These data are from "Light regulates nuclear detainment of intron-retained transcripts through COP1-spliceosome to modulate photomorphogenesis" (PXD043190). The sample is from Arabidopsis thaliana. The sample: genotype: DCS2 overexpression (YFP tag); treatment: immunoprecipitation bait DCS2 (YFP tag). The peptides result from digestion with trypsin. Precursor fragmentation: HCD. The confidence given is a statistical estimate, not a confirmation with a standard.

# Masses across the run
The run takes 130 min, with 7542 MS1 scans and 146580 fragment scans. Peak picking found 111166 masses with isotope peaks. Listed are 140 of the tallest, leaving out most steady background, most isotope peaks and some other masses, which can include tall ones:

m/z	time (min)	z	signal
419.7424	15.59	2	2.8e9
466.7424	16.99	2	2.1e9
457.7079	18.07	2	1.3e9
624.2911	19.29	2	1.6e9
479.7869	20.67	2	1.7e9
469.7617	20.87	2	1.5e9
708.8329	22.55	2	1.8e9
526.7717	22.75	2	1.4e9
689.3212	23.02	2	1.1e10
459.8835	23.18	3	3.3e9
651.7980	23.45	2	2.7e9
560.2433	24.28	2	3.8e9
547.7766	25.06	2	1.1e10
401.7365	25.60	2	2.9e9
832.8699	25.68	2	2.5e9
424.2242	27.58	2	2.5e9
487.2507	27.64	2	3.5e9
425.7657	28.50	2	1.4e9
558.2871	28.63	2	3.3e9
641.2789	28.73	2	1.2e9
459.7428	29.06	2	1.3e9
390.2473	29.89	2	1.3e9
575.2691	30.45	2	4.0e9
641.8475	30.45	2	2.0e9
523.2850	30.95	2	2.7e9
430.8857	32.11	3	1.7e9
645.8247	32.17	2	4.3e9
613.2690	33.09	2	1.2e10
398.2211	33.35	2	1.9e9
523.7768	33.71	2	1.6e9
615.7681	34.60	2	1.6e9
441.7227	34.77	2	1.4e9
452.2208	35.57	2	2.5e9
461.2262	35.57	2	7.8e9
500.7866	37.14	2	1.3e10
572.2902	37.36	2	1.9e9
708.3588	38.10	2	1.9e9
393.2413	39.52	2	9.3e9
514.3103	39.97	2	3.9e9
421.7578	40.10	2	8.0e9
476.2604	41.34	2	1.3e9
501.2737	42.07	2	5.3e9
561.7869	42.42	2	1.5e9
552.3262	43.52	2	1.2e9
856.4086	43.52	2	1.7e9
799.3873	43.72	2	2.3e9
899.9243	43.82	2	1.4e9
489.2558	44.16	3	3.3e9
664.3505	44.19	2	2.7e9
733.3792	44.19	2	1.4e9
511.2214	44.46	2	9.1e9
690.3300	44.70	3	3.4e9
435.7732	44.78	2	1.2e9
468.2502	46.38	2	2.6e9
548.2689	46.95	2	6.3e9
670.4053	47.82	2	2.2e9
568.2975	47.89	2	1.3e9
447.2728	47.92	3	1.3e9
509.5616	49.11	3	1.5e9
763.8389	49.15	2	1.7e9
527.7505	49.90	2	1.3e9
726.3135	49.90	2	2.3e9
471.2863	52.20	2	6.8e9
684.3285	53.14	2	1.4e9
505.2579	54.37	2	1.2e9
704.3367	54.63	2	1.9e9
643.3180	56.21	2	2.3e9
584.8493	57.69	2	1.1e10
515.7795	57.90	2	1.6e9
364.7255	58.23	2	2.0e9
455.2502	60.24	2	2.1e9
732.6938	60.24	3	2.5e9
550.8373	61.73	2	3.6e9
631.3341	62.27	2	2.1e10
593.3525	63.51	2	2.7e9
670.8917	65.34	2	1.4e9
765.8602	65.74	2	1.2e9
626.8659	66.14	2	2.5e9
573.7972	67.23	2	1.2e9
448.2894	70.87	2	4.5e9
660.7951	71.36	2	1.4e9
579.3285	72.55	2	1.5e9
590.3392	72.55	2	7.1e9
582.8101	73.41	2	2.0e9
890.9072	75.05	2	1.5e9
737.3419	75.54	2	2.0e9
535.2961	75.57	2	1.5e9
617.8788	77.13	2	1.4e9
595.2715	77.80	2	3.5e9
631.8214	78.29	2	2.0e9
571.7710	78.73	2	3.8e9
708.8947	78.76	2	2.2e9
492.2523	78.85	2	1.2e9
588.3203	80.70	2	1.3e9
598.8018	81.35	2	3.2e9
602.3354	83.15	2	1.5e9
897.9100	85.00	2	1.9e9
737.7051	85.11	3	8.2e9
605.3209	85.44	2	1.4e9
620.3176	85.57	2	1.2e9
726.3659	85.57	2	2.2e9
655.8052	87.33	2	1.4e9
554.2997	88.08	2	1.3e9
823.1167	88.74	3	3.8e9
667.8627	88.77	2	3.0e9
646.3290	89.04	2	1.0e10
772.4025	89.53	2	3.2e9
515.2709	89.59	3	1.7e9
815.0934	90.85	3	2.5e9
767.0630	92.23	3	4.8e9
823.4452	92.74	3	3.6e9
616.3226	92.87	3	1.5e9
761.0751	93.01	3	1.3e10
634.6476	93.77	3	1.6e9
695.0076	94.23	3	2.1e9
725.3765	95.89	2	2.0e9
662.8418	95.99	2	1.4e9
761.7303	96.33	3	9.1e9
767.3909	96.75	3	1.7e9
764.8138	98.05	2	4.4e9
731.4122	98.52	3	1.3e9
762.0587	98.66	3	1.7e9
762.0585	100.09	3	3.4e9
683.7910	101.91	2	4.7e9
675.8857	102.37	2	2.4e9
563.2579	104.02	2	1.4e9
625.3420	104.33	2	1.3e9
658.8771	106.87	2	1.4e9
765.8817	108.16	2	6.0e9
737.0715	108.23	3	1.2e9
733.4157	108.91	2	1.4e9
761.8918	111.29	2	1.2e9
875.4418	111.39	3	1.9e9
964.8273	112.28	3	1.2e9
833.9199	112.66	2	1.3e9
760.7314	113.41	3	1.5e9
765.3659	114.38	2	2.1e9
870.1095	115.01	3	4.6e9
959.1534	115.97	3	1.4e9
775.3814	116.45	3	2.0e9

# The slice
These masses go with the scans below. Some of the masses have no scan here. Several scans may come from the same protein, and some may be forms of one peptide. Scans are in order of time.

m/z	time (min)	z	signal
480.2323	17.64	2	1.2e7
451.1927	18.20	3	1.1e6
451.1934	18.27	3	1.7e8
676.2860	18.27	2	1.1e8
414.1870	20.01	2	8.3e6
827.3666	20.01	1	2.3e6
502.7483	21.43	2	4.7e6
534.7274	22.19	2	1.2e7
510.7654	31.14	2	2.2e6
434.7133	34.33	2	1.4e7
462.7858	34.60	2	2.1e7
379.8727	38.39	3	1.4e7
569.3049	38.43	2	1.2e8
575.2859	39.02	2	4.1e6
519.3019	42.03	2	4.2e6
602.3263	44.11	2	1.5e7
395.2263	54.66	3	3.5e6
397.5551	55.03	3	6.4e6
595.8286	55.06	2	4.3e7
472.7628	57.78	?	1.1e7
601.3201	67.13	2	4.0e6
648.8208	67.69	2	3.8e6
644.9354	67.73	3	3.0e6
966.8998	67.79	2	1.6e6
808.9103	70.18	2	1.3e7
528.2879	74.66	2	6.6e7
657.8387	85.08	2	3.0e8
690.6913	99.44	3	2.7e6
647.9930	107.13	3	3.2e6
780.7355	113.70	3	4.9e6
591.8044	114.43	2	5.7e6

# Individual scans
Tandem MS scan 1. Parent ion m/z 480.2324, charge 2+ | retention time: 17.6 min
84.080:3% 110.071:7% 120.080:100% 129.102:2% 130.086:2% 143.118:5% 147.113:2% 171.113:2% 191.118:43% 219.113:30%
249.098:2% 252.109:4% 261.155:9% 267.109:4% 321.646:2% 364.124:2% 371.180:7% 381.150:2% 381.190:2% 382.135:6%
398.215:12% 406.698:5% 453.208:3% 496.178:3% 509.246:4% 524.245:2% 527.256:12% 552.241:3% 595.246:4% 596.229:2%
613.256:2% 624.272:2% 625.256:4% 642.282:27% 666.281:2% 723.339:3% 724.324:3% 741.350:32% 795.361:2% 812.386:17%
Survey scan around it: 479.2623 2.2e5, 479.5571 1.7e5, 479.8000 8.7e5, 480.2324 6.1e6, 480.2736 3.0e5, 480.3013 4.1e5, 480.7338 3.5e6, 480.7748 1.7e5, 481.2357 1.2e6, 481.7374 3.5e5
Possible sequences:
- FAVDEHNK, 0.99
Source protein: Cysteine proteinase inhibitor 6 (CYS6, Q8H0X6) (or a close relative)
Annotation:
F immonium: 120.080
a2: 191.118
y6: 741.350
b2: 219.113
y5: 642.282
y7: 812.386
y3: 398.215
y4: 527.256
y2: 261.155
H immonium: 110.071
y6++: 371.180
DEH internal: 382.135
AV-CO internal: 143.118
y7++: 406.698
EH internal: 267.109
y4-H2O: 509.246
HN internal: 252.109
y5-NH3: 625.256
y6-NH3: 724.324
DEHN internal: 496.178
y6-H2O: 723.339
K-NH3 immonium: 84.080
y5-H2O: 624.272
y3-NH3: 381.190
y1-H2O: 129.102
y1: 147.113
DEH-H2O internal: 364.124
EH-H2O internal: 249.098
y7-NH3: 795.361
EHN internal: 381.150
AV internal: 171.113
y5++: 321.646
y1-NH3: 130.086

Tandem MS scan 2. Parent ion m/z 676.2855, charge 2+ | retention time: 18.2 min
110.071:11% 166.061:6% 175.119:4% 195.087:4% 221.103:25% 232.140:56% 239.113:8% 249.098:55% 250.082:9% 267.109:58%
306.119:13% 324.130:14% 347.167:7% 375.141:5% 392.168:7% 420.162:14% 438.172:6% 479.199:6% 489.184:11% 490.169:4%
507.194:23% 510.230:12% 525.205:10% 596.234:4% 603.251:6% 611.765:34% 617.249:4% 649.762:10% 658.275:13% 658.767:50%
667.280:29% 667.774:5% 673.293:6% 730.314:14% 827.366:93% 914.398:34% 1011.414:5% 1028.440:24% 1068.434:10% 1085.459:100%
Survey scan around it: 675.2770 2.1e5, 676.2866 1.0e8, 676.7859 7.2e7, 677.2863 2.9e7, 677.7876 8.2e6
Possible sequences:
- EHGNSPGYYDGR, 0.99
Source protein: Ribulose bisphosphate carboxylase small subunit 1A, chloroplastic (RBCS-1A, P10795)
Annotation:
y10: 1085.459
y7: 827.366
b2: 267.109
y2: 232.140
b2-H2O: 249.098
y8: 914.398
y11++: 611.765
prec-H2O++: 667.280
y9: 1028.440
b5-H2O: 507.194
b4-H2O: 420.162
b3: 324.130
y6: 730.314
b3-H2O: 306.119
y4: 510.230
H immonium: 110.071
y10-NH3: 1068.434
b5: 525.205
a2: 239.113
y3: 347.167
y5: 673.293
b4: 438.172
y11-NH3++: 603.251
prec-NH3++: 667.774
y9-NH3: 1011.414
PGYYD internal: 596.234
y1: 175.119
HG internal: 195.087

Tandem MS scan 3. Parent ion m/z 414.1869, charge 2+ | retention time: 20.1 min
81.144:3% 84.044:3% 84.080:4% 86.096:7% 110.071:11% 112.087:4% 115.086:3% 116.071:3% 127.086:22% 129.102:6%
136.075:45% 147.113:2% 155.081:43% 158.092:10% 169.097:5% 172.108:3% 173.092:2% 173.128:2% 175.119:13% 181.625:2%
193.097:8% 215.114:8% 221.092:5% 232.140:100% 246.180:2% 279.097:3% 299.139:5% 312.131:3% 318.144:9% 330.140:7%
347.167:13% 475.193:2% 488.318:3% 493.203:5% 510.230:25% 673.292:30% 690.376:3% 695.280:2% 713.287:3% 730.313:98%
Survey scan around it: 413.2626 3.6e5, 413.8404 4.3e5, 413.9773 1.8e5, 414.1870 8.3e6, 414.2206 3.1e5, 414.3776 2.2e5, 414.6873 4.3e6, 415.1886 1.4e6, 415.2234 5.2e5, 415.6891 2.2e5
Compared with scan 2, the neutral mass is about 524.20 Da lighter. Shared peaks include that scan's y1, y2, y3, y4, y5 and y6.
Possible sequences:
- PGYYDGR, 0.99
Source protein: Ribulose bisphosphate carboxylase small subunit 1A, chloroplastic (RBCS-1A, P10795) (or a close relative)
Annotation:
y2: 232.140
y6: 730.313
Y immonium: 136.075
b2: 155.081
y5: 673.292
y4: 510.230
a2: 127.086
y3: 347.167
y1: 175.119
y1-NH3: 158.092
b3: 318.144
y2-NH3: 215.114
GY-CO internal: 193.097
y3-NH3: 330.140
y4-NH3: 493.203
GY internal: 221.092
R-NH3 immonium: 112.087
y6-NH3: 713.287
YD internal: 279.097

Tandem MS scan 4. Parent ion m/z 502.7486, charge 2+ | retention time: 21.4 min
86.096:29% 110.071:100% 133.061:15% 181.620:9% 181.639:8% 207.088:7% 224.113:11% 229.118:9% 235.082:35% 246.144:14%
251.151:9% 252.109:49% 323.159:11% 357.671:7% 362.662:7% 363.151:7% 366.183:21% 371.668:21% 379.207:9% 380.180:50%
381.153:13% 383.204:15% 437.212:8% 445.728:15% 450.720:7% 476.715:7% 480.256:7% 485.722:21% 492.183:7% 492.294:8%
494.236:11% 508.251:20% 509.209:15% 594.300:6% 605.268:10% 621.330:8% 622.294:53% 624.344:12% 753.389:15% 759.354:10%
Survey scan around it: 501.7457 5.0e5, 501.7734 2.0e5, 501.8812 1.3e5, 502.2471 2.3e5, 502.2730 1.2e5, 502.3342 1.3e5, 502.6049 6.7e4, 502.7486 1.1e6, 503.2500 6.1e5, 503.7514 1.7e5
Possible sequences:
- NHEGALHLN, 0.99
Source protein: Cysteine proteinase inhibitor 6 (CYS6, Q8H0X6)
Annotation:
H immonium: 110.071
b6: 622.294
b7++: 380.180
b2: 252.109
b2-NH3: 235.082
L/I immonium: 86.096
b7-NH3++: 371.668
b5: 509.209
y7: 753.389
y1: 133.061
y3: 383.204
y8++: 445.728
y2: 246.144
b3: 381.153
y6: 624.344
prec-NH3++: 494.236
a2: 224.113
b6-NH3: 605.268
b7: 759.354
GALH internal: 379.207
LH internal: 251.151
y2-NH3: 229.118
y8-NH3++: 437.212
b5-NH3: 492.183
a6: 594.300

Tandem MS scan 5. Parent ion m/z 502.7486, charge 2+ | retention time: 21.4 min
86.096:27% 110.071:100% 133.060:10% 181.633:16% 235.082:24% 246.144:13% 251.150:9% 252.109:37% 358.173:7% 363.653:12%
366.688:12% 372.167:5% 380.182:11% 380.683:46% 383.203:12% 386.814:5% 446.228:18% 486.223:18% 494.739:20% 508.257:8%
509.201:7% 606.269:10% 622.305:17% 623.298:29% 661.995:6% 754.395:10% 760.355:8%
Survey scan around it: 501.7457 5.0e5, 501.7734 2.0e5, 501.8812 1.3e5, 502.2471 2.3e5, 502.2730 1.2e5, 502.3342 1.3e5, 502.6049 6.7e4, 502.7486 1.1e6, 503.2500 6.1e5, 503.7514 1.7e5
The same precursor as scan 4 and at about the same time. Recurring here: that scan's b2, b5, b6, b7++, y1, y2 and y3.
Possible sequences:
- NHEGALHLN, 0.99
Source protein: Cysteine proteinase inhibitor 6 (CYS6, Q8H0X6)
Annotation:
H immonium: 110.071
b2: 252.109
L/I immonium: 86.096
b2-NH3: 235.082
b6: 622.305
y2: 246.144
y3: 383.203
b7++: 380.182
y1: 133.060
LH internal: 251.150
b5: 509.201

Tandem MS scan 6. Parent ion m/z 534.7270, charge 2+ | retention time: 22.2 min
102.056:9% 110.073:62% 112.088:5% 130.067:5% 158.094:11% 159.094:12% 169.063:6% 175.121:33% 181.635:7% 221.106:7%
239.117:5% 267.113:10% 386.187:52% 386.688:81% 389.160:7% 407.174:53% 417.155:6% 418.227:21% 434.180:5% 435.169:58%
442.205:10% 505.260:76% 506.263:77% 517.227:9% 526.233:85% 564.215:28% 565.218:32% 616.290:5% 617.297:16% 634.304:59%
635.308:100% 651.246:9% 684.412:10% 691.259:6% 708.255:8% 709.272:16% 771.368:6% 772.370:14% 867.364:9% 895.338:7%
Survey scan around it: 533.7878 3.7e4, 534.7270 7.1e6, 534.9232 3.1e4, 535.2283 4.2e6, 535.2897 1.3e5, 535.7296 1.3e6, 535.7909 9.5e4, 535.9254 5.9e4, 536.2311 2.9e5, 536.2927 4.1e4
Possible sequences:
- [-17.0265]-QGEHESGWR, 0.99
Source protein: Cysteine proteinase inhibitor 6 (CYS6, Q8H0X6)
Annotation:
y4: 505.260
H immonium: 110.073
y5: 634.304
b4: 435.169
a4: 407.174
y6++: 386.187
y1: 175.121
b5: 564.215
y3: 418.227
W immonium: 159.094
y1-NH3: 158.094
EH internal: 267.113
b6: 651.246
E immonium: 102.056
b4-H2O: 417.155
b2: 169.063
y6: 771.368
y5-H2O: 616.290
R-NH3 immonium: 112.088
EH-CO internal: 239.117

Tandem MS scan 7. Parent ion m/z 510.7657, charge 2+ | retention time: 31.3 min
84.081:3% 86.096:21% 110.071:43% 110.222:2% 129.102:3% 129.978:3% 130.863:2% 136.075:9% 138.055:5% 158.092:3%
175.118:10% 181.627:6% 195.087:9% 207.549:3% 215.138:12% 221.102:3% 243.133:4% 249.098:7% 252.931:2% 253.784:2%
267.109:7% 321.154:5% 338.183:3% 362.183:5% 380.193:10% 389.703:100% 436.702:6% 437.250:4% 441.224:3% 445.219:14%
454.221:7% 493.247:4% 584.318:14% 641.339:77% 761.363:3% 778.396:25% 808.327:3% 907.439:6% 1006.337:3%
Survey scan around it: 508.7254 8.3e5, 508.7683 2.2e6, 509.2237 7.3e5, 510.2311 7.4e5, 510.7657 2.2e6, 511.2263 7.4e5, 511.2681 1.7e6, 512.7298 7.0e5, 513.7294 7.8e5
Possible sequences:
- LEHGFVYR, 0.99
Source protein: Ribulose bisphosphate carboxylase small subunit 1A, chloroplastic (RBCS-1A, P10795) (or a close relative)
Annotation:
y6++: 389.703
y5: 641.339
H immonium: 110.071
y6: 778.396
L/I immonium: 86.096
y7-H2O++: 445.219
y4: 584.318
a2: 215.138
b3: 380.193
y1: 175.118
Y immonium: 136.075
HG internal: 195.087
y7++: 454.221
EH-H2O internal: 249.098
EH internal: 267.109
y7: 907.439
y2-NH3: 321.154
b3-H2O: 362.183
y3: 437.250
b2: 243.133
y2: 338.183
HGFV internal: 441.224
y1-NH3: 158.092
y6-NH3: 761.363

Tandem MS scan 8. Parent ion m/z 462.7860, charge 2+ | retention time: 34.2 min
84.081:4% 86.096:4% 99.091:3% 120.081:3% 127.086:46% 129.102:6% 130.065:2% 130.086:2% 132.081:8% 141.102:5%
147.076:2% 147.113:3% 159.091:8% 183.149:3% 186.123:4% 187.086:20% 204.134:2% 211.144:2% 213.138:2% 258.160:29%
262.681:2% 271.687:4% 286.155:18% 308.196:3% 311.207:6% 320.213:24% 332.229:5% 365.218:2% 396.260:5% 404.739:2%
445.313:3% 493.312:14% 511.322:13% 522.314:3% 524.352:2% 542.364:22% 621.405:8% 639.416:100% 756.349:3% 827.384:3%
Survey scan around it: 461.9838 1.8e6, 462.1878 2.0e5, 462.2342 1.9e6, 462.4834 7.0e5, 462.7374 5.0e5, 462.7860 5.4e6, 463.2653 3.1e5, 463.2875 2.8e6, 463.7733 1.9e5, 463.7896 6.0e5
Possible sequences:
- VWPPIGKK, 0.95
Source protein: Ribulose bisphosphate carboxylase small subunit 1A, chloroplastic (RBCS-1A, P10795) (or a close relative)
Annotation:
y6: 639.416
a2: 258.160
y6++: 320.213
y5: 542.364
b2: 286.155
PPIGK internal: 493.312
W immonium: 159.091
y1-H2O: 129.102
PIGK internal: 396.260
y3: 332.229
GK internal: 186.123
y5++: 271.687
L/I immonium: 86.096
K-NH3 immonium: 84.081
y1: 147.113
PPI internal: 308.196
y4: 445.313
PI-CO internal: 183.149
y1-NH3: 130.086
PPIG internal: 365.218
y7-NH3++: 404.739
PI internal: 211.144

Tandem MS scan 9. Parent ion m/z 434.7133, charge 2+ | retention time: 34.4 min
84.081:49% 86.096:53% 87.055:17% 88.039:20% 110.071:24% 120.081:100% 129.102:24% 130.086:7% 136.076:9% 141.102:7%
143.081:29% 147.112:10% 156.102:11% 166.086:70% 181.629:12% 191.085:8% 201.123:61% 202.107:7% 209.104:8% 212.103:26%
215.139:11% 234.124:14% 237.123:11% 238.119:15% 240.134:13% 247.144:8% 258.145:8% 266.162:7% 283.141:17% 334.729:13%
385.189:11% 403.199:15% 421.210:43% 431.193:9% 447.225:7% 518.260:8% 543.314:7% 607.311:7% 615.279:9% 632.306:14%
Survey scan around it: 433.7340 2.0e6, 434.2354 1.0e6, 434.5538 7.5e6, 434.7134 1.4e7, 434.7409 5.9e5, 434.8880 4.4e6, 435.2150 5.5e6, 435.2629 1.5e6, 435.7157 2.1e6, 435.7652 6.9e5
Possible sequences:
- KEYPNAF, 0.99
Source protein: Ribulose bisphosphate carboxylase small subunit 1A, chloroplastic (RBCS-1A, P10795)
Annotation:
F immonium: 120.081
y1: 166.086
K-NH3 immonium: 84.081
b3: 421.210
PNA internal: 283.141
N immonium: 87.055
b3-H2O: 403.199
b5: 632.306
b2-H2O: 240.134
y2: 237.123
b5-NH3: 615.279
y4-NH3: 431.193
Y immonium: 136.076
b2: 258.145
b4: 518.260

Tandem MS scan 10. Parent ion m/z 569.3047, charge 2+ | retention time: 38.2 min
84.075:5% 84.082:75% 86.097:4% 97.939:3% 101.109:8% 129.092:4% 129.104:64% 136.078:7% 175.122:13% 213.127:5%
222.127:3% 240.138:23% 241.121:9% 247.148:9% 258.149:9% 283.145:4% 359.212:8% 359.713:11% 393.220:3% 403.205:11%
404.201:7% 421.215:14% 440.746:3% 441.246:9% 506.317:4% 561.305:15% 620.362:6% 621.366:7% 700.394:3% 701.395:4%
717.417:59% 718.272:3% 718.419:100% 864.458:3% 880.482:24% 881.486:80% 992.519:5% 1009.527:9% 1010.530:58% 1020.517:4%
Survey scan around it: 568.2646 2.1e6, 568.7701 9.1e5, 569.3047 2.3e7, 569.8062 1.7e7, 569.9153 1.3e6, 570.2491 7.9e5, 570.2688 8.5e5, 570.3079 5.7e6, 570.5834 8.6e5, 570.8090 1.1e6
Compared with scan 9, this peptide measures about 269.18 Da heavier. The peaks in common include that scan's b2 and b3. Shifted by that mass: that scan's y2 to 506.317 (y4 here).
Possible sequences:
- KEYPNAFIR, 0.99
Source protein: Ribulose bisphosphate carboxylase small subunit 1A, chloroplastic (RBCS-1A, P10795)
Annotation:
K-NH3 immonium: 84.082
y6: 717.417
y7: 880.482
b2-H2O: 240.138
b3: 421.215
y1: 175.122
b3-H2O: 403.205
b2: 258.149
y8: 1009.527
b2-NH3: 241.121
y6++: 359.212
a1: 101.109
Y immonium: 136.078
y5: 620.362
PNA internal: 283.145
y4: 506.317
L/I immonium: 86.097
y7++: 440.746
a3: 393.220
y6-NH3: 700.394

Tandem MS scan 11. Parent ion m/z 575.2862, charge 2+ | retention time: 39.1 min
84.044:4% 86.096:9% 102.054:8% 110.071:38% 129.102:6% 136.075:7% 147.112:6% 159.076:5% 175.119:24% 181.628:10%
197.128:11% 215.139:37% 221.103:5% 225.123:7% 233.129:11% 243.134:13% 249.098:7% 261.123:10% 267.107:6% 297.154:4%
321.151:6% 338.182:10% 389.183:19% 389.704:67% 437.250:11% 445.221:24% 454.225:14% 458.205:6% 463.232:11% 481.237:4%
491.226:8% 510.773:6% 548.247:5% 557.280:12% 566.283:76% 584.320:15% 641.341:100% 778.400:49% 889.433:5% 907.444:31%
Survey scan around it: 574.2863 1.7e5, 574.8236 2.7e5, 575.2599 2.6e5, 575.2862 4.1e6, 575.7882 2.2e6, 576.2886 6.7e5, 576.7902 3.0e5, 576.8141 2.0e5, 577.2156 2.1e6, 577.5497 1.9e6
Relative to scan 7, the neutral mass is about 129.04 Da heavier. Recurring here: scan 7's y2, y3, y4, y5, y6, y6++, y7 and y7++.
Possible sequences:
- ELEHGFVYR, 0.99
Source protein: Ribulose bisphosphate carboxylase small subunit 1A, chloroplastic (RBCS-1A, P10795) (or a close relative)
Annotation:
y5: 641.341
prec-H2O++: 566.283
y6++: 389.704
y6: 778.400
H immonium: 110.071
a2: 215.139
y7: 907.444
y1: 175.119
y7-H2O++: 445.221
y4: 584.320
y7++: 454.225
b2: 243.134
y3: 437.250
y2: 338.182
L/I immonium: 86.096
a1: 102.054
b4-H2O: 491.226
EH-H2O internal: 249.098
b2-H2O: 225.123
Y immonium: 136.075
y8++: 510.773
EH internal: 267.107
b5-H2O: 548.247
y7-H2O: 889.433
E-H2O immonium: 84.044

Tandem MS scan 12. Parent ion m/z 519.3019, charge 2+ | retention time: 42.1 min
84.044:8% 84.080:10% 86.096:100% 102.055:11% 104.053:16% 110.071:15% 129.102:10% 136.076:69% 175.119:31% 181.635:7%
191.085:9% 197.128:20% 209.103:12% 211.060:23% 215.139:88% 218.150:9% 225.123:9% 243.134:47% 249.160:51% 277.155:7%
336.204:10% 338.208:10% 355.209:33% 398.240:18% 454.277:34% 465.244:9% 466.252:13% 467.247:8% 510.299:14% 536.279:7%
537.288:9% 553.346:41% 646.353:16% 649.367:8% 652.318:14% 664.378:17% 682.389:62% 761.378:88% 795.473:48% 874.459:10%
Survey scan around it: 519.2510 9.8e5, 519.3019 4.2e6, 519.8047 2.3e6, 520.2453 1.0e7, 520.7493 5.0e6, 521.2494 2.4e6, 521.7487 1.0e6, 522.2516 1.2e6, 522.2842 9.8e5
Possible sequences:
- ELLEVVHAK, 0.99
Source protein: Cysteine proteinase inhibitor 6 (CYS6, Q8H0X6)
Annotation:
L/I immonium: 86.096
a2: 215.139
y6: 682.389
y7: 795.473
b2: 243.134
y5: 553.346
y4: 454.277
y3: 355.209
y7++: 398.240
y6-H2O: 664.378
H immonium: 110.071
prec-H2O++: 510.299
HA internal: 209.103
a1: 102.055
K-NH3 immonium: 84.080
b3-H2O: 338.208
y1-H2O: 129.102
VVH internal: 336.204
EVVH internal: 465.244
y2: 218.150
b2-H2O: 225.123
b4-H2O: 467.247
E-H2O immonium: 84.044

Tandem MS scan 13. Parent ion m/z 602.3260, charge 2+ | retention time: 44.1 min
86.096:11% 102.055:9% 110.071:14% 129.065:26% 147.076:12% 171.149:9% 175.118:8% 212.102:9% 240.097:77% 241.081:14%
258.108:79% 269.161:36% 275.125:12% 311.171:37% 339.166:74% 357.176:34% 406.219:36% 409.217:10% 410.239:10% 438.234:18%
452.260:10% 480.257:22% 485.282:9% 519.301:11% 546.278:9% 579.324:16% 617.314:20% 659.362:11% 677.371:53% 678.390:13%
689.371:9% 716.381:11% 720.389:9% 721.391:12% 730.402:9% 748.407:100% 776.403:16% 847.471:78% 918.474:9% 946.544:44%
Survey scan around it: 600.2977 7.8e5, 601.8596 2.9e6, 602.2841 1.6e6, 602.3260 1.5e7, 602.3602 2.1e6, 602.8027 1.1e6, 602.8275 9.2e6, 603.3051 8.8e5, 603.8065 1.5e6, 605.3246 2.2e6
Possible sequences:
- EQVVAGTLHHL, 0.99
Source protein: Cysteine proteinase inhibitor 6 (CYS6, Q8H0X6)
Annotation:
y7: 748.407
b2: 258.108
y8: 847.471
b2-H2O: 240.097
b3-H2O: 339.166
y6: 677.371
y9: 946.544
y2: 269.161
y3: 406.219
b3: 357.176
AG internal: 129.065
b4-H2O: 438.234
H immonium: 110.071
b2-NH3: 241.081
HH internal: 275.125
y6-H2O: 659.362
y4: 519.301
L/I immonium: 86.096
GTLH internal: 409.217
y7-H2O: 730.402
a1: 102.055

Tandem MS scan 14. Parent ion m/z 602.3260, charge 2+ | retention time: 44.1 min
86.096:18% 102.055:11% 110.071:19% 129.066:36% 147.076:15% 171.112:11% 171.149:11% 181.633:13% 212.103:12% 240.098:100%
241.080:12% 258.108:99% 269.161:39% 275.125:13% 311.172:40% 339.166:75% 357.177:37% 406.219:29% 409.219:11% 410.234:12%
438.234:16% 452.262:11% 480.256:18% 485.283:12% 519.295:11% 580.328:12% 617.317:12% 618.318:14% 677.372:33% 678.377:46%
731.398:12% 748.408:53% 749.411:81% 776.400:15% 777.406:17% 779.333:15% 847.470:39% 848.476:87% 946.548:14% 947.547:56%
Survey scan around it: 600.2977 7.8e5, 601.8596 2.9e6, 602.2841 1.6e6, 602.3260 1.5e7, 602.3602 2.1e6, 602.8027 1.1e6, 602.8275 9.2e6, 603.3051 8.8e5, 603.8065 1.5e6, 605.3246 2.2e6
The same precursor as scan 13 and at about the same time. Recurring here: scan 13's b2, b3, y2, y3, y6, y7, y8 and y9.
Possible sequences:
- EQVVAGTLHHL, 0.99
Source protein: Cysteine proteinase inhibitor 6 (CYS6, Q8H0X6)
Annotation:
b2-H2O: 240.098
b2: 258.108
b3-H2O: 339.166
y7: 748.408
y2: 269.161
y8: 847.470
b3: 357.177
AG internal: 129.066
y6: 677.372
y3: 406.219
H immonium: 110.071
L/I immonium: 86.096
b4-H2O: 438.234
y9: 946.548
HH internal: 275.125
b2-NH3: 241.080
a1: 102.055
VA internal: 171.112
GTLH internal: 409.219

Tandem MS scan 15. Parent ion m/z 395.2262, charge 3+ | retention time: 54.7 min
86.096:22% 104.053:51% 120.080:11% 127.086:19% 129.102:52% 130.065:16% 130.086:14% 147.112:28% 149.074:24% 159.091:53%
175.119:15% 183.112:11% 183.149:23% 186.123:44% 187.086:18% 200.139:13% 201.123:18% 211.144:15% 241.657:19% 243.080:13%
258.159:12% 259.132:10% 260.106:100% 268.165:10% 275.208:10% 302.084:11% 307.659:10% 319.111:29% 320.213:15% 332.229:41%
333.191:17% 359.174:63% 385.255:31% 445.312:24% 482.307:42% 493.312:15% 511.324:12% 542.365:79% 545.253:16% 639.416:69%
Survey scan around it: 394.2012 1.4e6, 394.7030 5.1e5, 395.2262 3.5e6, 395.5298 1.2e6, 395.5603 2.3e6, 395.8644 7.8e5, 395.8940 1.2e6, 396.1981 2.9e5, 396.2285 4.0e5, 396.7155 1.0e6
Relative to scan 8, the neutral mass is about 259.10 Da heavier. Shared peaks include that scan's y1, y3, y4, y5, y6 and y6++. Shifted by that mass: that scan's b2 to 545.253 (b4 here).
Possible sequences:
- MQVWPPIGKK, 0.99
Source protein: Ribulose bisphosphate carboxylase small subunit 1A, chloroplastic (RBCS-1A, P10795)
Annotation:
b2: 260.106
y5: 542.365
y6: 639.416
b3: 359.174
W immonium: 159.091
y1-H2O: 129.102
M immonium: 104.053
GK internal: 186.123
y3: 332.229
y1: 147.112
y4: 445.312
PI-CO internal: 183.149
L/I immonium: 86.096
b4: 545.253
PPIGK internal: 493.312
y6++: 320.213
PI internal: 211.144
y1-NH3: 130.086
b2-NH3: 243.080
y2: 275.208
PIG internal: 268.165

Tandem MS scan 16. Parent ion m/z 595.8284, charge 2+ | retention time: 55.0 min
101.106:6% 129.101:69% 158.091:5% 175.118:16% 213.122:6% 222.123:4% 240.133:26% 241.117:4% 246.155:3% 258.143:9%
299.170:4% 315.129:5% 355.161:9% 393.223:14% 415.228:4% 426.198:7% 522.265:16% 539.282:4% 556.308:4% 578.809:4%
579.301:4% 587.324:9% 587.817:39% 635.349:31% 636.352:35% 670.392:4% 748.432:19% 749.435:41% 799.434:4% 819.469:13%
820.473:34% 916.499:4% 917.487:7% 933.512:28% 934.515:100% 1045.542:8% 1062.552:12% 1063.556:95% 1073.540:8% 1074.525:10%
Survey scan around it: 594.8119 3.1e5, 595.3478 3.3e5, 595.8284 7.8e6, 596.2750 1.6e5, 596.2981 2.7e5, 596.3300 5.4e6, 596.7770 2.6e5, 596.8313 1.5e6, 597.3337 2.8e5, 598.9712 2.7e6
Possible sequences:
- KENALLEFAR, 0.99
Source protein: Cysteine proteinase inhibitor 6 (CYS6, Q8H0X6)
Annotation:
y5: 635.349
y8: 933.512
b2-H2O: 240.133
y6: 748.432
y1: 175.118
y4: 522.265
y3: 393.223
y7: 819.469
y9: 1062.552
b3-NH3: 355.161
b2: 258.143
b4-NH3: 426.198
a1: 101.106
ENA internal: 315.129
y1-NH3: 158.091
NAL internal: 299.170
b2-NH3: 241.117
b5: 556.308
b5-NH3: 539.282
y2: 246.155

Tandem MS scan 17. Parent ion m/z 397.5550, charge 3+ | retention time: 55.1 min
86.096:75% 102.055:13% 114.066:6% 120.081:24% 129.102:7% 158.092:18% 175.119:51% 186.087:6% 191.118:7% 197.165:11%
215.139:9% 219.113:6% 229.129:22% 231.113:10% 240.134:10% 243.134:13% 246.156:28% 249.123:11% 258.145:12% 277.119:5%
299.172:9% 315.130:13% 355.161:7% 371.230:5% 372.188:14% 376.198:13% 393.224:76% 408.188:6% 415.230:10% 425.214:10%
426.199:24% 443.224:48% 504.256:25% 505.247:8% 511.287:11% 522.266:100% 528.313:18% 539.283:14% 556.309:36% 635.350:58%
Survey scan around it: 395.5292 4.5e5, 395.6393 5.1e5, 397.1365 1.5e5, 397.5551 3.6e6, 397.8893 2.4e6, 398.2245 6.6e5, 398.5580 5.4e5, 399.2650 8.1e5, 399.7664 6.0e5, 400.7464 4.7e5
The same neutral mass as scan 16, at another charge and at about the same time. The peaks in common include scan 16's b2, b5, y1, y2, y3, y4 and y5.
Possible sequences:
- KENALLEFAR, 0.99
Source protein: Cysteine proteinase inhibitor 6 (CYS6, Q8H0X6)
Annotation:
y4: 522.266
y3: 393.224
L/I immonium: 86.096
y5: 635.350
y1: 175.119
b4: 443.224
b5: 556.309
y2: 246.156
y4-H2O: 504.256
b4-NH3: 426.199
F immonium: 120.081
y2-NH3: 229.129
y1-NH3: 158.092
a5: 528.313
b5-NH3: 539.283
b3: 372.188
E immonium: 102.055
y3-NH3: 376.198
ENA internal: 315.130
LE internal: 243.134
b2: 258.145
EF-CO internal: 249.123
a4: 415.230
b2-H2O: 240.134
b4-H2O: 425.214
NAL internal: 299.172
LE-CO internal: 215.139
b3-NH3: 355.161
FA-CO internal: 191.118
NA internal: 186.087
FA internal: 219.113
EF internal: 277.119

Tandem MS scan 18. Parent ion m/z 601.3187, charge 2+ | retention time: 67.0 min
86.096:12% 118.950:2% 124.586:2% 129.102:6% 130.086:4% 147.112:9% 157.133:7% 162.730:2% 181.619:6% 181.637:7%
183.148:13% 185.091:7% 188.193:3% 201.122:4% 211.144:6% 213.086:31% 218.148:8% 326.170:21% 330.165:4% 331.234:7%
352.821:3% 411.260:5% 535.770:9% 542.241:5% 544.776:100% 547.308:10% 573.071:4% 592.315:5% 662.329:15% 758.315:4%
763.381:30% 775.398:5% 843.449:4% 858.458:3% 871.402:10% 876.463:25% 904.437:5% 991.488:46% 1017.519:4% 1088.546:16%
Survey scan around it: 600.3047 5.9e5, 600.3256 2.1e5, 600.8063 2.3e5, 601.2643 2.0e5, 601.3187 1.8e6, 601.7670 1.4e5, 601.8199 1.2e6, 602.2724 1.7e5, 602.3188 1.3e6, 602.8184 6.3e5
Possible sequences:
- LPDLTDSELAK, 0.99
Source protein: Ribulose bisphosphate carboxylase small subunit 1A, chloroplastic (RBCS-1A, P10795)
Annotation:
y10++: 544.776
y9: 991.488
PD internal: 213.086
y7: 763.381
y8: 876.463
b3: 326.170
y10: 1088.546
y6: 662.329
a2: 183.148
L/I immonium: 86.096
y5: 547.308
b8: 871.402
y10-H2O++: 535.770
y1: 147.112
y2: 218.148
PD-CO internal: 185.091
y3: 331.234
b2: 211.144
y1-H2O: 129.102
PDLTD internal: 542.241
prec-H2O++: 592.315
y1-NH3: 130.086
DLT internal: 330.165
y2-NH3: 201.122
y8-H2O: 858.458

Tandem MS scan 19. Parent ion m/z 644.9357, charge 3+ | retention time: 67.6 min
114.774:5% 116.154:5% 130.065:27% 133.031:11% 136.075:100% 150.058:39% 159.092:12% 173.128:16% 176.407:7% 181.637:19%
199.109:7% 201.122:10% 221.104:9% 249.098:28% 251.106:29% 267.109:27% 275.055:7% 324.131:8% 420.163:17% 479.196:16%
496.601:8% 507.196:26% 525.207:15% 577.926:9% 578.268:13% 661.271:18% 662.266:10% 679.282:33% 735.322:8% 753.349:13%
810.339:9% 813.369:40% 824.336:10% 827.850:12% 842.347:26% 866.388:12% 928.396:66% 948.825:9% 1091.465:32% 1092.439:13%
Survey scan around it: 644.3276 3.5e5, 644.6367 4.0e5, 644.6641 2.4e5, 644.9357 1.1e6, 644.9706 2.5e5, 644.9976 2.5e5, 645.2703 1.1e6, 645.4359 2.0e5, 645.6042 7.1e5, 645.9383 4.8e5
Relative to scan 2, this peptide measures about 581.23 Da heavier. Recurring here: scan 2's b2, b3 and b5. Shifted by that mass: scan 2's y2 to 813.369 (y6 here), y3 to 928.396 (y7 here), y4 to 1091.465 (y8 here).
Possible sequences:
- EHGNSPGYYDGRYWTM, 0.99
Source protein: Ribulose bisphosphate carboxylase small subunit 1A, chloroplastic (RBCS-1A, P10795)
Annotation:
Y immonium: 136.075
y7: 928.396
y6: 813.369
y1: 150.058
b7: 679.282
y8: 1091.465
y2: 251.106
b2-H2O: 249.098
b2: 267.109
b8: 842.347
b5-H2O: 507.196
b7-H2O: 661.271
b4-H2O: 420.163
b5: 525.207
W immonium: 159.092
b8-H2O: 824.336
b7-NH3: 662.266
b3: 324.131

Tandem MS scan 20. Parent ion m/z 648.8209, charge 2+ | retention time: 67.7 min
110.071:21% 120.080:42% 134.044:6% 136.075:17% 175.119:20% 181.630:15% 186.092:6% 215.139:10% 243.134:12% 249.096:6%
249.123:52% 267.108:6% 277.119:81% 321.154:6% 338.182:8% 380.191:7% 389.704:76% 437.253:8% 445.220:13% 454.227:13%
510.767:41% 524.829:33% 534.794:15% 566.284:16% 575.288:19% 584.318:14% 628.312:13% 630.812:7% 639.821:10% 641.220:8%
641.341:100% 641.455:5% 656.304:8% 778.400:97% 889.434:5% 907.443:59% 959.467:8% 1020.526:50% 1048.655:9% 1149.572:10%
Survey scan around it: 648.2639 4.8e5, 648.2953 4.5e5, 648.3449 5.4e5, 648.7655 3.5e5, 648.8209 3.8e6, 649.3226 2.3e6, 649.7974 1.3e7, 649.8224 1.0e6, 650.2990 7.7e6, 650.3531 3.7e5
Compared with scan 11, this peptide measures about 147.07 Da heavier. Recurring here: scan 11's y3, y4, y5, y6, y6++, y7, y7++ and y8++.
Possible sequences:
- FELEHGFVYR, 0.99
Source protein: Ribulose bisphosphate carboxylase small subunit 1A, chloroplastic (RBCS-1A, P10795) (or a close relative)
Annotation:
y5: 641.341
y6: 778.400
b2: 277.119
y6++: 389.704
y7: 907.443
a2: 249.123
y8: 1020.526
F immonium: 120.080
y8++: 510.767
H immonium: 110.071
y1: 175.119
y9++: 575.288
Y immonium: 136.075
y9-H2O++: 566.284
y4: 584.318
y7++: 454.227
a5: 628.312
y7-H2O++: 445.220
EL internal: 243.134
prec-H2O++: 639.821
EL-CO internal: 215.139
y9: 1149.572
b8: 959.467
y3: 437.253
b5: 656.304
y2: 338.182
LEH internal: 380.191
y2-NH3: 321.154
EH internal: 267.108
y7-H2O: 889.434

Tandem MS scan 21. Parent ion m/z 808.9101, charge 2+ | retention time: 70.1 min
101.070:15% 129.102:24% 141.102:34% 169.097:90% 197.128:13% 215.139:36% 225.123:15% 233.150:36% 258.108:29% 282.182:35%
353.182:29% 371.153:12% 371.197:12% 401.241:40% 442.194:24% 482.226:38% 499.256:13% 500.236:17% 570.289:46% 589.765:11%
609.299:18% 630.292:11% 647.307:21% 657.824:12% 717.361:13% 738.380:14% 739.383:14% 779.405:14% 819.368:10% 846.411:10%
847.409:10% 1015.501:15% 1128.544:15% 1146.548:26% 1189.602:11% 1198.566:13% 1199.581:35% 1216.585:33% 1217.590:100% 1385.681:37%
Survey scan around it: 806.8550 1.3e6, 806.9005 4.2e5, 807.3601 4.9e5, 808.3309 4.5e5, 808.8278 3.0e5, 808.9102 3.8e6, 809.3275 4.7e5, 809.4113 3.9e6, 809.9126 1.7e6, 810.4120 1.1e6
Possible sequences:
- ELQEFKPASDAPAIT, 0.90
Source protein: Cysteine proteinase inhibitor 6 (CYS6, Q8H0X6)
Annotation:
y4: 401.241
b4-H2O: 482.226
a2: 215.139
y2: 233.150
PAI internal: 282.182
b11: 1216.585
b3-H2O: 353.182
PASDA internal: 442.194
b5: 647.307
b4: 500.236
b2-H2O: 225.123
Q immonium: 101.070
b11-H2O: 1198.566
b3: 371.197

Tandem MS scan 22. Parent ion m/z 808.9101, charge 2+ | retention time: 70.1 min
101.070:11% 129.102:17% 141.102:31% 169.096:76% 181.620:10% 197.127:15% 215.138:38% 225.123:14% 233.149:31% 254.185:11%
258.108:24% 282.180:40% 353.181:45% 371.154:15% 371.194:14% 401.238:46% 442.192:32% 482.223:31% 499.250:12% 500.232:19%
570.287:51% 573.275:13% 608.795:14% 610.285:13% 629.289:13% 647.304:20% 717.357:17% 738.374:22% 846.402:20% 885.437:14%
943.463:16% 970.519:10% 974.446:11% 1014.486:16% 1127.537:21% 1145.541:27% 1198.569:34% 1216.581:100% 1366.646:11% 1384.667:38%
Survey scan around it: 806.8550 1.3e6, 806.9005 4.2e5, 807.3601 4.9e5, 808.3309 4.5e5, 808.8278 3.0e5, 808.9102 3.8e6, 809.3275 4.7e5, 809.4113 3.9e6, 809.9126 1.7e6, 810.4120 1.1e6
Same precursor as scan 21 and at about the same time. Recurring here: that scan's b3, b4, b5, b11, y2 and y4.
Possible sequences:
- ELQEFKPASDAPAIT, 0.90
Source protein: Cysteine proteinase inhibitor 6 (CYS6, Q8H0X6)
Annotation:
b11: 1216.581
PA internal: 169.096
y4: 401.238
b3-H2O: 353.181
PAI internal: 282.180
a2: 215.138
b13: 1384.667
b11-H2O: 1198.569
PASDA internal: 442.192
b4-H2O: 482.223
PA-CO internal: 141.102
y2: 233.149
b10: 1145.541
QE internal: 258.108
b10-H2O: 1127.537
b5: 647.304
b4: 500.232
PASD internal: 371.154
b3: 371.194
b2-H2O: 225.123
b11++: 608.795
b5-H2O: 629.289
b10++: 573.275
b13-H2O: 1366.646
Q immonium: 101.070
y10: 970.519

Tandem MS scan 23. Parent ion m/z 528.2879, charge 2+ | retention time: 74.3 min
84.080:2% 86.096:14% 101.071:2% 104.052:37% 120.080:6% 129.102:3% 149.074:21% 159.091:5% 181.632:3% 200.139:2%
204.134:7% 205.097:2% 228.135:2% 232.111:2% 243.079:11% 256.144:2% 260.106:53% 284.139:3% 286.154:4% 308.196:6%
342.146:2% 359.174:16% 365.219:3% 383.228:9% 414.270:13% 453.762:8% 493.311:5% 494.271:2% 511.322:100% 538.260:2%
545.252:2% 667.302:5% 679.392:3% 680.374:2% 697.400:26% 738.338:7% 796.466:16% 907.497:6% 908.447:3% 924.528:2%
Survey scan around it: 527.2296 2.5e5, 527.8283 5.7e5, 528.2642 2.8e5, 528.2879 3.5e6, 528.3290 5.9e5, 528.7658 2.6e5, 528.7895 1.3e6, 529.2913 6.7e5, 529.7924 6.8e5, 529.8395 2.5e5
Against scan 15, the neutral mass is about 128.10 Da lighter. Shared peaks include scan 15's b2, b3 and b4. Moved by the same mass: scan 15's y3 to 204.134 (y2 here), y5 to 414.270 (y4 here), y6 to 511.322 (y5 here).
Possible sequences:
- MQVWPPIGK, 0.99
Source protein: Ribulose bisphosphate carboxylase small subunit 1A, chloroplastic (RBCS-1A, P10795)
Annotation:
y5: 511.322
b2: 260.106
M immonium: 104.052
y6: 697.400
y7: 796.466
b3: 359.174
L/I immonium: 86.096
y4: 414.270
b2-NH3: 243.079
y2: 204.134
y8-NH3: 907.497
PPI internal: 308.196
W immonium: 159.091
VW internal: 286.154
WP internal: 284.139
PPIG internal: 365.219
y1-H2O: 129.102
y6-NH3: 680.374
b4: 545.252
QV-CO internal: 200.139
a2: 232.111
WP-CO internal: 256.144
K-NH3 immonium: 84.080
WPPI internal: 494.271
b3-NH3: 342.146
Q immonium: 101.071
QV internal: 228.135
y8: 924.528

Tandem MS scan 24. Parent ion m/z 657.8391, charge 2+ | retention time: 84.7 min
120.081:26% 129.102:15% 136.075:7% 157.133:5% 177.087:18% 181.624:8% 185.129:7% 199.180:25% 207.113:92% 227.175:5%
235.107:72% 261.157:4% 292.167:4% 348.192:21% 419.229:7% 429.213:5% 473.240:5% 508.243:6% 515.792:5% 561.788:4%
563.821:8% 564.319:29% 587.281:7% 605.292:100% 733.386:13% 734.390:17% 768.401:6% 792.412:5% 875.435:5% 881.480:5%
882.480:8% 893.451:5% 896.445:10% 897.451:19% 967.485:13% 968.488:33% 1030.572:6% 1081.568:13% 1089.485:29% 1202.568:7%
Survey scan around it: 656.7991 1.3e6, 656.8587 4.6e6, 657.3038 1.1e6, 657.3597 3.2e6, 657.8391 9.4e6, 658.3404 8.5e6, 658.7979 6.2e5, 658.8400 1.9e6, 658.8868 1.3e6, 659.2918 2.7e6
Possible sequences:
- SFIAYKPPSFTG, 0.99
Source protein: Ribulose bisphosphate carboxylase small subunit 1A, chloroplastic (RBCS-1A, P10795)
Annotation:
y6: 605.292
a2: 207.113
b2: 235.107
F immonium: 120.081
b3: 348.192
y2: 177.087
y9: 967.485
y7: 733.386
y8: 896.445
Y immonium: 136.075
y6-H2O: 587.281
b4: 419.229
IA internal: 185.129
y5: 508.243
IA-CO internal: 157.133
PPSF internal: 429.213
YK internal: 292.167

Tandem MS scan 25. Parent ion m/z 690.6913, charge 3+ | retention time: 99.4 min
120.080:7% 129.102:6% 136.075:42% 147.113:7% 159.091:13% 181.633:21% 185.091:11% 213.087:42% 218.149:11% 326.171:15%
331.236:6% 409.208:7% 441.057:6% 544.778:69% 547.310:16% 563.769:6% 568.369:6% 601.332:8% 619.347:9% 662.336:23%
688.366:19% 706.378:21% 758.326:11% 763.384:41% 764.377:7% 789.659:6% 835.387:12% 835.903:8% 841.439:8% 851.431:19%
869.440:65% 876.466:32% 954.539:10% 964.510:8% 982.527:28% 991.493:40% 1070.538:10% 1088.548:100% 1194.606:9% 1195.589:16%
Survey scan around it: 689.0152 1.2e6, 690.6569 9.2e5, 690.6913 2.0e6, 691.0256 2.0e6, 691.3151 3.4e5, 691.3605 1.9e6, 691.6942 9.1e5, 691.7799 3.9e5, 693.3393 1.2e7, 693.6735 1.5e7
Relative to scan 18, this peptide measures about 868.43 Da heavier. Recurring here: scan 18's y3, y5, y6, y7, y8, y9, y10 and y10++. Moved by the same mass: that scan's b3 to 1194.606 (b10 here).
Possible sequences:
- KFETLSYLPDLTDSELAK, 0.99
Source protein: Ribulose bisphosphate carboxylase small subunit 1A, chloroplastic (RBCS-1A, P10795)
Annotation:
y10: 1088.548
y10++: 544.778
b7: 869.440
Y immonium: 136.075
PD internal: 213.087
y7: 763.384
y9: 991.493
y8: 876.466
b8: 982.527
y6: 662.336
b6: 706.378
b7-H2O: 851.431
b6-H2O: 688.366
y5: 547.310
LPD internal: 326.171
PD-CO internal: 185.091
y2: 218.149
y10-H2O: 1070.538
b10: 1194.606
b5: 619.347
b5-H2O: 601.332
b8-H2O: 964.510
y1: 147.113
F immonium: 120.080
y3: 331.236
y1-H2O: 129.102

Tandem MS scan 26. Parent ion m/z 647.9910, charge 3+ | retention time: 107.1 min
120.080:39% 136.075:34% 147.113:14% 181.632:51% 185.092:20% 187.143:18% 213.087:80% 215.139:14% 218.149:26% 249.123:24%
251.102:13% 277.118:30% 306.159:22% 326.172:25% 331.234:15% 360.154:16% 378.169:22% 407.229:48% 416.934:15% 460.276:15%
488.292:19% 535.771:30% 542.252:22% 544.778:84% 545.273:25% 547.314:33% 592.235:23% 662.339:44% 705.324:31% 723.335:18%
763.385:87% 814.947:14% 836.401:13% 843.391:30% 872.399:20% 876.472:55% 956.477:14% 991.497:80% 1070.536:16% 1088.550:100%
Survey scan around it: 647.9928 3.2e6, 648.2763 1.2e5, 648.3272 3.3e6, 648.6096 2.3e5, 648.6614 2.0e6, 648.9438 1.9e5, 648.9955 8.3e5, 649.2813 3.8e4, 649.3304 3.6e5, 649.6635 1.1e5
Compared with scan 25, the neutral mass is about 128.10 Da lighter. Shared peaks include that scan's y3, y5, y6, y7, y8, y9, y10 and y10++.
Possible sequences:
- FETLSYLPDLTDSELAK, 0.99
Source protein: Ribulose bisphosphate carboxylase small subunit 1A, chloroplastic (RBCS-1A, P10795)
Annotation:
y10: 1088.550
y7: 763.385
y10++: 544.778
PD internal: 213.087
y9: 991.497
y8: 876.472
y6: 662.339
F immonium: 120.080
Y immonium: 136.075
y5: 547.314
b2: 277.118
y10-H2O++: 535.771
y2: 218.149
LPD internal: 326.172
a2: 249.123
b3: 378.169
PD-CO internal: 185.092
TL-CO internal: 187.143
b6-H2O: 723.335
y10-H2O: 1070.536
b3-H2O: 360.154
y4: 460.276
y3: 331.234
TL internal: 215.139
y1: 147.113
SY internal: 251.102

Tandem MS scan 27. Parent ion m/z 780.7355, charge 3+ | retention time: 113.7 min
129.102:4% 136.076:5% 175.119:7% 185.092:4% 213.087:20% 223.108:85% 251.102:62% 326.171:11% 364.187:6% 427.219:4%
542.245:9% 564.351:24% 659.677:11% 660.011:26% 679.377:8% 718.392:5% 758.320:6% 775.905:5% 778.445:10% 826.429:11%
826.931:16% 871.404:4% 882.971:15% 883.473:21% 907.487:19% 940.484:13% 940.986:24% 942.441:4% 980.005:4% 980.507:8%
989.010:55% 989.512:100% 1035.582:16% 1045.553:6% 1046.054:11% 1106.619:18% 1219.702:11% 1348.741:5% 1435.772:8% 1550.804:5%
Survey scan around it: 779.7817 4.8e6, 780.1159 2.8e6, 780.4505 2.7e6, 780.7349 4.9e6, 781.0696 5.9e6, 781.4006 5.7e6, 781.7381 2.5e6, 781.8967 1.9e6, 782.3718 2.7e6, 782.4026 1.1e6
Possible sequences:
- SYLPDLTDSELAKEVDYLIR, 0.99
Source protein: Ribulose bisphosphate carboxylase small subunit 1A, chloroplastic (RBCS-1A, P10795)
Annotation:
y17++ isotope: 989.512
a2: 223.108
b2: 251.102
y17++: 989.010
y17+++ isotope: 660.011
y4: 564.351
y16++ isotope: 940.986
y15++ isotope: 883.473
PD internal: 213.087
y7: 907.487
y9: 1106.619
y8: 1035.582
y14++ isotope: 826.931
y15++: 882.971
y16++: 940.484
y17+++: 659.677
y14++: 826.429
y10: 1219.702
LPD internal: 326.171
y18++ isotope: 1046.054
y6: 778.445
PDLTD internal: 542.245
y17-NH3++: 980.507
y5: 679.377
y12: 1435.772
y1: 175.119
b3: 364.187
y18++: 1045.553
y12++: 718.392
y13++: 775.905
y13: 1550.804
Y immonium: 136.076
y11: 1348.741
y17-H2O++: 980.005
PD-CO internal: 185.092
PDLT internal: 427.219

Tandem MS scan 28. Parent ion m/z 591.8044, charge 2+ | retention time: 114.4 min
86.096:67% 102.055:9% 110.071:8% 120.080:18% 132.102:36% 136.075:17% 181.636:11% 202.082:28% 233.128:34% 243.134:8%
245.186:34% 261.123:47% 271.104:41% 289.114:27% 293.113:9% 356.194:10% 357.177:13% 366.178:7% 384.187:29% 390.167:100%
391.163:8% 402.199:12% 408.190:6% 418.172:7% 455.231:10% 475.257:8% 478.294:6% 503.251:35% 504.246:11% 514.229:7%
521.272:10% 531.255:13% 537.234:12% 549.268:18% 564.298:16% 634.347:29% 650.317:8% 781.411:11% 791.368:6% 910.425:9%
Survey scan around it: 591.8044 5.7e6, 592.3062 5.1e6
Possible sequences:
- SNSLFPYELL, 0.99
Source protein: Cysteine proteinase inhibitor 6 (CYS6, Q8H0X6)
Annotation:
PYE internal: 390.167
L/I immonium: 86.096
a3: 261.123
b3-H2O: 271.104
y1: 132.102
PYEL internal: 503.251
y2: 245.186
b4-H2O: 384.187
y5: 634.347
b2: 202.082
b3: 289.114
F immonium: 120.080
b5: 549.268
Y immonium: 136.075
b5-H2O: 531.255
b4: 402.199
FPYE internal: 537.234
y6: 781.411
a5: 521.272
YE internal: 293.113
E immonium: 102.055
EL internal: 243.134
FPY internal: 408.190
b7-H2O: 791.368

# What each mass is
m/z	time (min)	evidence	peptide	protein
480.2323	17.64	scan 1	FAVDEHNK	CYS6 (or a close relative)
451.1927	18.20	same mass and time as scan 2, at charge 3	EHGNSPGYYDGR	RBCS-1A
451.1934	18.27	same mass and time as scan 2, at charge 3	EHGNSPGYYDGR	RBCS-1A
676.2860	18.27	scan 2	EHGNSPGYYDGR	RBCS-1A
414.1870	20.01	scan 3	PGYYDGR	RBCS-1A (or a close relative)
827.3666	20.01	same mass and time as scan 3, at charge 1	PGYYDGR	RBCS-1A (or a close relative)
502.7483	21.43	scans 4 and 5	NHEGALHLN	CYS6
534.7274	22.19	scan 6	[-17.0265]-QGEHESGWR	CYS6
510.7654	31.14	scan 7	LEHGFVYR	RBCS-1A (or a close relative)
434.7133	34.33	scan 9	KEYPNAF	RBCS-1A
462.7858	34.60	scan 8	VWPPIGKK	RBCS-1A (or a close relative)
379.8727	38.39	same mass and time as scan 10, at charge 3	KEYPNAFIR	RBCS-1A
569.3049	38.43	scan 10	KEYPNAFIR	RBCS-1A
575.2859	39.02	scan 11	ELEHGFVYR	RBCS-1A (or a close relative)
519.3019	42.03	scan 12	ELLEVVHAK	CYS6
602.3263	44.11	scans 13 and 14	EQVVAGTLHHL	CYS6
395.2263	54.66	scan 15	MQVWPPIGKK	RBCS-1A
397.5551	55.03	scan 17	KENALLEFAR	CYS6
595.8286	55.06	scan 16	KENALLEFAR	CYS6
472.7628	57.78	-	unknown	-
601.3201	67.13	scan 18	LPDLTDSELAK	RBCS-1A
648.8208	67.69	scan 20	FELEHGFVYR	RBCS-1A (or a close relative)
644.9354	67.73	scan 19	EHGNSPGYYDGRYWTM	RBCS-1A
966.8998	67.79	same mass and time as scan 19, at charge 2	EHGNSPGYYDGRYWTM	RBCS-1A
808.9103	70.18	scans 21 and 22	ELQEFKPASDAPAIT	CYS6
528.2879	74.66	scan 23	MQVWPPIGK	RBCS-1A
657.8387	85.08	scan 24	SFIAYKPPSFTG	RBCS-1A
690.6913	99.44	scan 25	KFETLSYLPDLTDSELAK	RBCS-1A
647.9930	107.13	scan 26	FETLSYLPDLTDSELAK	RBCS-1A
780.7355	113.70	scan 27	SYLPDLTDSELAKEVDYLIR	RBCS-1A
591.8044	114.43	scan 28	SNSLFPYELL	CYS6

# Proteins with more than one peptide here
- Scans 1, 4, 5, 6, 12, 13, 14, 16, 17, 21, 22 and 28: 8 peptides of Cysteine proteinase inhibitor 6 (CYS6, Q8H0X6). These scans cover residues 58-75, 81-91, 118-132, 140-148, 172-187 and 219-227 of its 234 residues. 1 of the peptides could also come from a close relative.
- Scans 2, 3, 7, 8, 9, 10, 11, 15, 18, 19, 20, 23, 24, 25, 26 and 27: 16 peptides of Ribulose bisphosphate carboxylase small subunit 1A, chloroplastic (RBCS-1A, P10795). These scans cover residues 56-90, 99-124, 147-155 and 169-180 of its 180 residues. 5 of the peptides could also come from a close relative.